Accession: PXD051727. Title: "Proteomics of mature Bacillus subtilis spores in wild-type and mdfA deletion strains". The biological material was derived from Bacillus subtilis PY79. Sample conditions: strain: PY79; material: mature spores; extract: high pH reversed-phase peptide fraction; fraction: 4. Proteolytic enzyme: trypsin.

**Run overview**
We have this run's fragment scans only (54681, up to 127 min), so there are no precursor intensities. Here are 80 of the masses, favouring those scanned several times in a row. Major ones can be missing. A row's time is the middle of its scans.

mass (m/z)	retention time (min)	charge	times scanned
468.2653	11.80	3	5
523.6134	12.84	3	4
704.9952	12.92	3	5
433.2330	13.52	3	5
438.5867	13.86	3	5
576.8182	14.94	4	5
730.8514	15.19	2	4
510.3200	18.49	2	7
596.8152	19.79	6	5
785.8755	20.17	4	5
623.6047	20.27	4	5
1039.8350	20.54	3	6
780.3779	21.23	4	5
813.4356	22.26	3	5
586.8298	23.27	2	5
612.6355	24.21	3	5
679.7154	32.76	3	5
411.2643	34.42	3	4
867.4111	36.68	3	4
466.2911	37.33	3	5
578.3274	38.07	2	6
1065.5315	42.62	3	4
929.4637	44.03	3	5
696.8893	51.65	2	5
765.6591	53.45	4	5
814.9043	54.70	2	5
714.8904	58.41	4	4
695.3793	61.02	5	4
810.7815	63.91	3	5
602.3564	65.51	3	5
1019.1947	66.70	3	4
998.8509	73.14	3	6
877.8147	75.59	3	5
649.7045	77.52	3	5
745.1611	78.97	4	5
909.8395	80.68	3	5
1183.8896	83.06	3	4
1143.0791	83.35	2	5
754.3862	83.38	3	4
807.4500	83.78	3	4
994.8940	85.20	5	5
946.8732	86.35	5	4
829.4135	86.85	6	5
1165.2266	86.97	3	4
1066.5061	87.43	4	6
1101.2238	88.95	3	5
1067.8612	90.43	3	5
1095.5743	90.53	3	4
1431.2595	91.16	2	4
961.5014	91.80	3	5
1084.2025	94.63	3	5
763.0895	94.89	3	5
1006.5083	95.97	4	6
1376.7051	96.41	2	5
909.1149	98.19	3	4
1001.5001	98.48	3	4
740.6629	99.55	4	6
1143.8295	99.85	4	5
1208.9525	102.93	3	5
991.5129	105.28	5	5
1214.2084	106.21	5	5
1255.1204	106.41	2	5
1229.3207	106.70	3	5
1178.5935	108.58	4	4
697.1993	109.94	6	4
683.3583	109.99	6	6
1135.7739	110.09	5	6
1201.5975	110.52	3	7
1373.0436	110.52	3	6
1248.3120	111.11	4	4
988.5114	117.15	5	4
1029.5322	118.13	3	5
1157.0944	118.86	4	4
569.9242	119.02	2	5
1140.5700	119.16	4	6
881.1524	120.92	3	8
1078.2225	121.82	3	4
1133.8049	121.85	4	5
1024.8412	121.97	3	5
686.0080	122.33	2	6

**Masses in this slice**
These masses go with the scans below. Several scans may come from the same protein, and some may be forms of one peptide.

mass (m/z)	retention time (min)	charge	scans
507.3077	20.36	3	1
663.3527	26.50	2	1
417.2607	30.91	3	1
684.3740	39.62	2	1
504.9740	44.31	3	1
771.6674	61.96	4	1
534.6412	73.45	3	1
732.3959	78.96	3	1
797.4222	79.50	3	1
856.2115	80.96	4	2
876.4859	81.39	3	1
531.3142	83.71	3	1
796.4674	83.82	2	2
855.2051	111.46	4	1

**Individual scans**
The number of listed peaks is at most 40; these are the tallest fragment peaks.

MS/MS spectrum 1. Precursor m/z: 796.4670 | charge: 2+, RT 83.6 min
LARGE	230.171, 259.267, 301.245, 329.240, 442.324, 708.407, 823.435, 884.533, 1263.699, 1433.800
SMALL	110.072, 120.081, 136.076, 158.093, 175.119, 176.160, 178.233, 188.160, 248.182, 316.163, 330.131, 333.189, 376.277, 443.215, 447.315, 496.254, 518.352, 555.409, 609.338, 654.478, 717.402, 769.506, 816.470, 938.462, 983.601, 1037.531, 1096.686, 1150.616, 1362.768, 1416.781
Sequences that fit:
1. (+229.16)-VILVDDVLYTGR (confident)
From: Bifunctional protein PyrR (pyrR, P39765)
Fragment annotation:
175.12 → y1
333.19 → y3
496.25 → y4
609.34 → y5
708.41 → y6
823.44 → y7
938.46 → y8
1037.53 → y9
1150.62 → y10
1263.70 → y11
329.24 → b1
442.32 → b2
555.41 → b3
654.48 → b4
769.51 → b5
884.53 → b6
983.60 → b7
1096.69 → b8
158.09 → y1-NH3
316.16 → y3-NH3
301.25 → a1
330.13 → int. VDD
443.22 → int. LVDD
136.08 → immonium Y
230.17 → tag ion

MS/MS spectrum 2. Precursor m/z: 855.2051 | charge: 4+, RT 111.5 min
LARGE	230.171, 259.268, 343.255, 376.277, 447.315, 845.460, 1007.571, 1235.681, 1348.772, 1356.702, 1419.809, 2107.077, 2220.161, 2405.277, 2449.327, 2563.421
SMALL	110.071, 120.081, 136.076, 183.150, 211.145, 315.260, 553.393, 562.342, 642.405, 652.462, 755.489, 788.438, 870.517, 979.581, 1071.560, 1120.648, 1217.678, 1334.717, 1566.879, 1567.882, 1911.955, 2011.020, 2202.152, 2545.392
Sequences that fit: no confident match
Several fragments fit a peptide of similar m/z: (+229.16)-LIGELNHIDLAFLPIGDNFTM(+15.99)GPEDAK(+229.16), 4+, precursor 854.45. Ions: y1 376.28, y2 447.32, y3 562.34, b4 642.41, b5 755.49, y5 788.44, y6 845.46

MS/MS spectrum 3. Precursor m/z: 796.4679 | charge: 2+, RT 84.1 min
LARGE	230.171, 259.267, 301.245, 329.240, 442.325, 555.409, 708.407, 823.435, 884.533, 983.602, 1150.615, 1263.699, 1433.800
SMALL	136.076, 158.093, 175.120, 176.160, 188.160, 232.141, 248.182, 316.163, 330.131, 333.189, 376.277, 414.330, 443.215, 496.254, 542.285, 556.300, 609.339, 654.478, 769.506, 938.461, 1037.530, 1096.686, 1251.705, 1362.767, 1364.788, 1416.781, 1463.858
The same precursor as scan 1. Shared peaks include scan 1's y4, y5, y6, y7, y8, y9, y10 and y11.
Sequences that fit:
1. (+229.16)-VILVDDVLYTGR (confident)
From: Bifunctional protein PyrR (pyrR, P39765)
Fragment annotation:
175.12 → y1
232.14 → y2
333.19 → y3
496.25 → y4
609.34 → y5
708.41 → y6
823.44 → y7
938.46 → y8
1037.53 → y9
1150.62 → y10
1263.70 → y11
329.24 → b1
442.33 → b2
555.41 → b3
654.48 → b4
769.51 → b5
884.53 → b6
983.60 → b7
1096.69 → b8
158.09 → y1-NH3
316.16 → y3-NH3
301.25 → a1
414.33 → a2
330.13 → int. VDD
443.22 → int. LVDD
136.08 → immonium Y
230.17 → tag ion

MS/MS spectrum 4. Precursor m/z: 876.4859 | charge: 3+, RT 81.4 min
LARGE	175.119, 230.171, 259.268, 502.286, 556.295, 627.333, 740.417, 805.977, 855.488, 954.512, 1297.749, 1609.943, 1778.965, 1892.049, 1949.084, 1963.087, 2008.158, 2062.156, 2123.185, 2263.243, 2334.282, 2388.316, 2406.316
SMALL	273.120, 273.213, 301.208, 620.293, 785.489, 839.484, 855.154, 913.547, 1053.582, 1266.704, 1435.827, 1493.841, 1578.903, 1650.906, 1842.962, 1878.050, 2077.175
Sequences that fit:
1. (+229.16)-AGM(+15.99)DALVDVGRPSSIQLAVLVDR (fairly confident)
From: Bifunctional protein PyrR (pyrR, P39765)
Fragment annotation:
175.12 → y1
785.49 → y7
913.55 → y8
1297.75 → y12
1609.94 → y15
2008.16 → y19
2123.19 → y20
301.21 → b1
620.29 → b4
1842.96 → b16
273.12 → y2-NH3
1493.84 → y14-NH3
1053.58 → y20-NH3++
2263.24 → y22-CH4SO
556.30 → b4-CH4SO
627.33 → b5-CH4SO
740.42 → b6-CH4SO
839.48 → b7-CH4SO
954.51 → b8-CH4SO
1266.70 → b11-CH4SO
1650.91 → b15-CH4SO
1778.97 → b16-CH4SO
1892.05 → b17-CH4SO
1963.09 → b18-CH4SO
2062.16 → b19-CH4SO
273.21 → a1
855.15 → precursor-CH4SO+++
230.17 → tag ion

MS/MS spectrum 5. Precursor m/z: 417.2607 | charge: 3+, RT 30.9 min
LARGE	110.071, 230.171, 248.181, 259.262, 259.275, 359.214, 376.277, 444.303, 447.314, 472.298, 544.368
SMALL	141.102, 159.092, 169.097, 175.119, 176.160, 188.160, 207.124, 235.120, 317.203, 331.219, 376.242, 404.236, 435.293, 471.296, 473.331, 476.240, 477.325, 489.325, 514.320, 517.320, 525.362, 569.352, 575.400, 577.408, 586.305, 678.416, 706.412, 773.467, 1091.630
Sequences that fit:
1. (+229.16)-EIPHPAK(+229.16) (confident)
From: Broad specificity amino-acid racemase RacX (racX, P32960)
Fragment annotation:
376.28 → y1
447.31 → y2
544.37 → y3
359.21 → b1
472.30 → b2
569.35 → b3
706.41 → b4
331.22 → a1
444.30 → a2
678.42 → a4
141.10 → int. PA-CO
169.10 → int. PA
207.12 → int. PH-CO
235.12 → int. PH
110.07 → immonium H
230.17 → tag ion

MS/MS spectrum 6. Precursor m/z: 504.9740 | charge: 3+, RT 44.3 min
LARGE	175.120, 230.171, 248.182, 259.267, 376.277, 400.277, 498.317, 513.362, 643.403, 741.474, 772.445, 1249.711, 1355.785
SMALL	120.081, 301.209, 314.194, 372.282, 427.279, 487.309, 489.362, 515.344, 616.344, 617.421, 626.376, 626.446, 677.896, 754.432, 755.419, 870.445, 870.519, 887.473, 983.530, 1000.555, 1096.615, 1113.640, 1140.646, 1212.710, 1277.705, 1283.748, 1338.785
Sequences that fit:
1. (+229.16)-AVILDEQAIRR (confident)
From: Bifunctional protein PyrR (pyrR, P39765)
Fragment annotation:
175.12 → y1
515.34 → y4
643.40 → y5
772.45 → y6
887.47 → y7
1000.56 → y8
1113.64 → y9
1212.71 → y10
301.21 → b1
400.28 → b2
513.36 → b3
626.45 → b4
741.47 → b5
870.52 → b6
314.19 → y2-NH3
427.28 → y3-NH3
498.32 → y4-NH3
626.38 → y5-NH3
754.43 → y6-H2O
755.42 → y6-NH3
870.45 → y7-NH3
983.53 → y8-NH3
1096.62 → y9-NH3
372.28 → a2
230.17 → tag ion

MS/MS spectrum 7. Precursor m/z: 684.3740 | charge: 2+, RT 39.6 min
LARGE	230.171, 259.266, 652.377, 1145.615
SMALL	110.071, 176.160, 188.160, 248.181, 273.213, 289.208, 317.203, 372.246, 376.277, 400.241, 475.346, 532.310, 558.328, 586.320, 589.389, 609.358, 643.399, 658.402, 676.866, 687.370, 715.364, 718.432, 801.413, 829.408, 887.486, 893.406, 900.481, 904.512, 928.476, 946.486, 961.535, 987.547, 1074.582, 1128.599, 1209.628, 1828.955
Sequences that fit:
1. (+229.16)-SM(+15.99)WENVK(+229.16) (fairly confident)
From: Putative niacin/nicotinamide transporter NiaP (niaP, O34691)
Fragment annotation:
376.28 → y1
475.35 → y2
589.39 → y3
718.43 → y4
904.51 → y5
317.20 → b1
893.41 → b5
887.49 → y5-NH3
987.55 → y6-CH4SO
400.24 → b2-CH4SO
586.32 → b3-CH4SO
715.36 → b4-CH4SO
829.41 → b5-CH4SO
928.48 → b6-CH4SO
289.21 → a1
652.38 → precursor-CH4SO++
230.17 → tag ion

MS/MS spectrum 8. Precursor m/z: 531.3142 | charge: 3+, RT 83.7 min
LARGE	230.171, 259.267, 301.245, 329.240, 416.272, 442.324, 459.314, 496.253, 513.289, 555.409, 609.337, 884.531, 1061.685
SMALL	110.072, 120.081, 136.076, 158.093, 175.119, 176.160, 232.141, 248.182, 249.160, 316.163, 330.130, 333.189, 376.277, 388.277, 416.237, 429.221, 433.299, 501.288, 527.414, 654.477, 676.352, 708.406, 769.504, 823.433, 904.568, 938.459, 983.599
The same neutral mass as scan 3, at another charge and at about the same time. The peaks in common include that scan's y1, y2, y3, y4, y5, y6, y7 and y8.
Sequences that fit:
1. (+229.16)-VILVDDVLYTGR (confident)
From: Bifunctional protein PyrR (pyrR, P39765)
Fragment annotation:
175.12 → y1
232.14 → y2
333.19 → y3
496.25 → y4
609.34 → y5
708.41 → y6
823.43 → y7
938.46 → y8
329.24 → b1
442.32 → b2
555.41 → b3
654.48 → b4
769.50 → b5
884.53 → b6
983.60 → b7
158.09 → y1-NH3
316.16 → y3-NH3
301.25 → a1
527.41 → a3
330.13 → int. VDD
136.08 → immonium Y
230.17 → tag ion

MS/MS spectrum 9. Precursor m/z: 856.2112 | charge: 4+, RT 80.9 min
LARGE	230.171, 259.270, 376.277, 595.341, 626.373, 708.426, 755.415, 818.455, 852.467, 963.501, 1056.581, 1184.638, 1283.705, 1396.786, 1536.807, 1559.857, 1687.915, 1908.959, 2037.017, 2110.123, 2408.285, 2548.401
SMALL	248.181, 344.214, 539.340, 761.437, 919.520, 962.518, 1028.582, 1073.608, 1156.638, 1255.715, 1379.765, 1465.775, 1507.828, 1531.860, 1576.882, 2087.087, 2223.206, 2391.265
Sequences that fit:
1. (+229.16)-DLHLPNHQVLYQLGNDELLQPESYK(+229.16) (confident)
From: Asparagine synthetase [glutamine-hydrolyzing] 2 (asnH, P42113)
Fragment annotation:
376.28 → y1
539.34 → y2
626.37 → y3
755.42 → y4
852.47 → y5
595.34 → b3
708.43 → b4
919.52 → b6
1056.58 → b7
1184.64 → b8
1283.71 → b9
1396.79 → b10
1559.86 → b11
1687.92 → b12
2087.09 → b16
962.52 → y6-H2O
963.50 → y6-NH3
1379.77 → b10-NH3
1028.58 → a7
1156.64 → a8
1255.72 → a9
1531.86 → a11
230.17 → tag ion

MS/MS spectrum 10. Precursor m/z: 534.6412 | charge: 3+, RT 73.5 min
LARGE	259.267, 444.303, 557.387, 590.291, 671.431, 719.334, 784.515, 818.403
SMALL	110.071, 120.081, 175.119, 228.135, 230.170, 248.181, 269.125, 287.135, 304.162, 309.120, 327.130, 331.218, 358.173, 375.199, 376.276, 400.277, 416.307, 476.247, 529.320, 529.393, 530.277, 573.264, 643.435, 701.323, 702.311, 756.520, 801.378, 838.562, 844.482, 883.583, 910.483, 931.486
Sequences that fit:
1. (+229.16)-TIINLVENTAER (confident)
From: Uncharacterized HTH-type transcriptional regulator YvdT (yvdT, O07001)
Fragment annotation:
175.12 → y1
304.16 → y2
375.20 → y3
476.25 → y4
590.29 → y5
719.33 → y6
818.40 → y7
931.49 → y8
331.22 → b1
444.30 → b2
557.39 → b3
671.43 → b4
784.52 → b5
883.58 → b6
287.14 → y2-NH3
358.17 → y3-NH3
573.26 → y5-NH3
701.32 → y6-H2O
702.31 → y6-NH3
801.38 → y7-NH3
416.31 → a2
529.39 → a3
643.44 → a4
756.52 → a5
228.14 → int. IN
230.17 → tag ion

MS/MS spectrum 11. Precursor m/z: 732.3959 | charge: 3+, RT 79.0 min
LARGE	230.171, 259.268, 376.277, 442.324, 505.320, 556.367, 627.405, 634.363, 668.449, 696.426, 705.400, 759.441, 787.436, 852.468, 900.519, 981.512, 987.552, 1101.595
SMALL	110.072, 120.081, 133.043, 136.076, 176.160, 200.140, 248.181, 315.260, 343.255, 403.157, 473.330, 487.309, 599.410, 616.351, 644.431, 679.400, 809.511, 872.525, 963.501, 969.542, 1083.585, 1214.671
Sequences that fit:
1. (+229.16)-LVNAC(+57.02)LSNIEFAEEK(+229.16) (confident)
From: Uncharacterized phosphatase PhoE (phoE, O07617)
Fragment annotation:
376.28 → y1
505.32 → y2
634.36 → y3
705.40 → y4
852.47 → y5
981.51 → y6
343.26 → b1
442.32 → b2
556.37 → b3
627.41 → b4
787.44 → b5
900.52 → b6
987.55 → b7
1101.60 → b8
1214.67 → b9
487.31 → y2-H2O
616.35 → y3-H2O
963.50 → y6-H2O
969.54 → b7-H2O
1083.59 → b8-H2O
315.26 → a1
599.41 → a4
759.44 → a5
872.53 → a6
120.08 → immonium F
133.04 → immonium C(cam)
230.17 → tag ion

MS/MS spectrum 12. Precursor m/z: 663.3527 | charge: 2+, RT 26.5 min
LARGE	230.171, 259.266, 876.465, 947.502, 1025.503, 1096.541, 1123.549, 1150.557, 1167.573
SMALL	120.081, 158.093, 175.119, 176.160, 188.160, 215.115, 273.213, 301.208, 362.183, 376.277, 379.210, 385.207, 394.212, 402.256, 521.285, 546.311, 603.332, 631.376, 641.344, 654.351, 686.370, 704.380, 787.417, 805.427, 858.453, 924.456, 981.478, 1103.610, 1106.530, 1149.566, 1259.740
Sequences that fit:
1. (+229.16)-ATGSGTTAAFGR (confident)
From: Putative niacin/nicotinamide transporter NiaP (niaP, O34691)
Fragment annotation:
175.12 → y1
379.21 → y3
521.29 → y5
924.46 → y10
1025.50 → y11
301.21 → b1
402.26 → b2
546.31 → b4
603.33 → b5
704.38 → b6
805.43 → b7
876.47 → b8
947.50 → b9
158.09 → y1-NH3
215.12 → y2-NH3
362.18 → y3-NH3
686.37 → b6-H2O
787.42 → b7-H2O
858.45 → b8-H2O
273.21 → a1
654.35 → precursor-H2O++
120.08 → immonium F
230.17 → tag ion

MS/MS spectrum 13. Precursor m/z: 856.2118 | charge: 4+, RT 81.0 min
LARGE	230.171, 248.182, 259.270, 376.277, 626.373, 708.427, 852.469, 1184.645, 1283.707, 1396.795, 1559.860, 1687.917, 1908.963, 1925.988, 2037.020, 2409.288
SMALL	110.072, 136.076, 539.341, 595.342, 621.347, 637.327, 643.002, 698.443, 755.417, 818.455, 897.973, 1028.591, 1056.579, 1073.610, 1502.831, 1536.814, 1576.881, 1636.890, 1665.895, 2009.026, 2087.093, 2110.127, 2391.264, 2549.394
Same precursor as scan 9 and at about the same time. The peaks in common include scan 9's b11, b12, b16, y1, y2, y3, y4 and y5.
Sequences that fit:
1. (+229.16)-DLHLPNHQVLYQLGNDELLQPESYK(+229.16) (confident)
From: Asparagine synthetase [glutamine-hydrolyzing] 2 (asnH, P42113)
Fragment annotation:
376.28 → y1
539.34 → y2
626.37 → y3
755.42 → y4
852.47 → y5
595.34 → b3
708.43 → b4
1056.58 → b7
1184.65 → b8
1283.71 → b9
1396.80 → b10
1559.86 → b11
1687.92 → b12
2087.09 → b16
2009.03 → y15-NH3
1028.59 → a7
110.07 → immonium H
136.08 → immonium Y
230.17 → tag ion

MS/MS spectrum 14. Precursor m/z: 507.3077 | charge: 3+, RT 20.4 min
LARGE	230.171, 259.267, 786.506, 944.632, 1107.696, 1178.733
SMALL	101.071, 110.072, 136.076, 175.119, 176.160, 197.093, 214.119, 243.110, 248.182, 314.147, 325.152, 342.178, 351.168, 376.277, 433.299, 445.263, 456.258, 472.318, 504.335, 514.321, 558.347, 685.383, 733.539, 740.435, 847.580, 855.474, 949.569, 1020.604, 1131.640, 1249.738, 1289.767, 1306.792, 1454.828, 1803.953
Sequences that fit:
1. VNQAYPNK(+229.16)K(+229.16) (confident)
From: Uncharacterized phosphatase PhoE (phoE, O07617)
Fragment annotation:
376.28 → y1
733.54 → y2
847.58 → y3
944.63 → y4
1107.70 → y5
1178.73 → y6
1306.79 → y7
214.12 → b2
342.18 → b3
1289.77 → y7-NH3
197.09 → b2-NH3
325.15 → b3-NH3
243.11 → int. NQ
314.15 → int. NQA
101.07 → immonium Q
136.08 → immonium Y
230.17 → tag ion

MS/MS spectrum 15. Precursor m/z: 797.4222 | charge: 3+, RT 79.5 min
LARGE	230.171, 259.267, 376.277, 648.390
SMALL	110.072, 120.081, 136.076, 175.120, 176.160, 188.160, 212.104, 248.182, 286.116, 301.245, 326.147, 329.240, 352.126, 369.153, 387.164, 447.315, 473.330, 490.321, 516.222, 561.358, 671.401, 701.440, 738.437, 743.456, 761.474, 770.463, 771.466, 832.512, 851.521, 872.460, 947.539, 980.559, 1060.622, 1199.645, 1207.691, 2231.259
Sequences that fit: unknown

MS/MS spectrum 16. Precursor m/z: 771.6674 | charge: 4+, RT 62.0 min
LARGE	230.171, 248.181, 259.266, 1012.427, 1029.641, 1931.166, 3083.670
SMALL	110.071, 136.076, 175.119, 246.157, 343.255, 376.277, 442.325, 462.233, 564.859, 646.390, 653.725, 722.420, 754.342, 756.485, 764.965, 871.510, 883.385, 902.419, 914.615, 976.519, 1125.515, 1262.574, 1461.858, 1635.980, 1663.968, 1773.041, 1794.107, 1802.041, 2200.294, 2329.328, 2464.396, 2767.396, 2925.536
Sequences that fit: not identified

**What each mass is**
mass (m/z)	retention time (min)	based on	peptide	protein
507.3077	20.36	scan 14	VNQAYPNK(+229.16)K(+229.16)	phoE
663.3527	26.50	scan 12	(+229.16)-ATGSGTTAAFGR	niaP
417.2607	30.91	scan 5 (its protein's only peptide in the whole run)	(+229.16)-EIPHPAK(+229.16)	racX (rests on one peptide)
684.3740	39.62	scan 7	(+229.16)-SM(+15.99)WENVK(+229.16)	niaP
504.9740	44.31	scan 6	(+229.16)-AVILDEQAIRR	pyrR
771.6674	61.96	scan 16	unknown	-
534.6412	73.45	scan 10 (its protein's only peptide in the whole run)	(+229.16)-TIINLVENTAER	yvdT (rests on one peptide)
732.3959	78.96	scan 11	(+229.16)-LVNAC(+57.02)LSNIEFAEEK(+229.16)	phoE
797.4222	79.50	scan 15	unknown	-
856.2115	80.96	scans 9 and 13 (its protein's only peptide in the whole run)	(+229.16)-DLHLPNHQVLYQLGNDELLQPESYK(+229.16)	asnH (rests on one peptide)
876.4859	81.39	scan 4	(+229.16)-AGM(+15.99)DALVDVGRPSSIQLAVLVDR	pyrR
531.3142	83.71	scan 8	(+229.16)-VILVDDVLYTGR	pyrR
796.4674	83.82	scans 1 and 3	(+229.16)-VILVDDVLYTGR	pyrR
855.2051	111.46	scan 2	unknown	-

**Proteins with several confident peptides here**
- Scans 1, 3, 4, 6 and 8: 3 peptides of Bifunctional protein PyrR (pyrR, P39765). These scans cover residues 5-15, 101-112 and 116-138 of its 181 residues.
- Scans 7 and 12: 2 peptides of Putative niacin/nicotinamide transporter NiaP (niaP, O34691). These scans cover residues 200-206 and 338-349 of its 400 residues.
- Scans 11 and 14: 2 peptides of Uncharacterized phosphatase PhoE (phoE, O07617). These scans cover residues 125-133 and 162-176 of its 193 residues.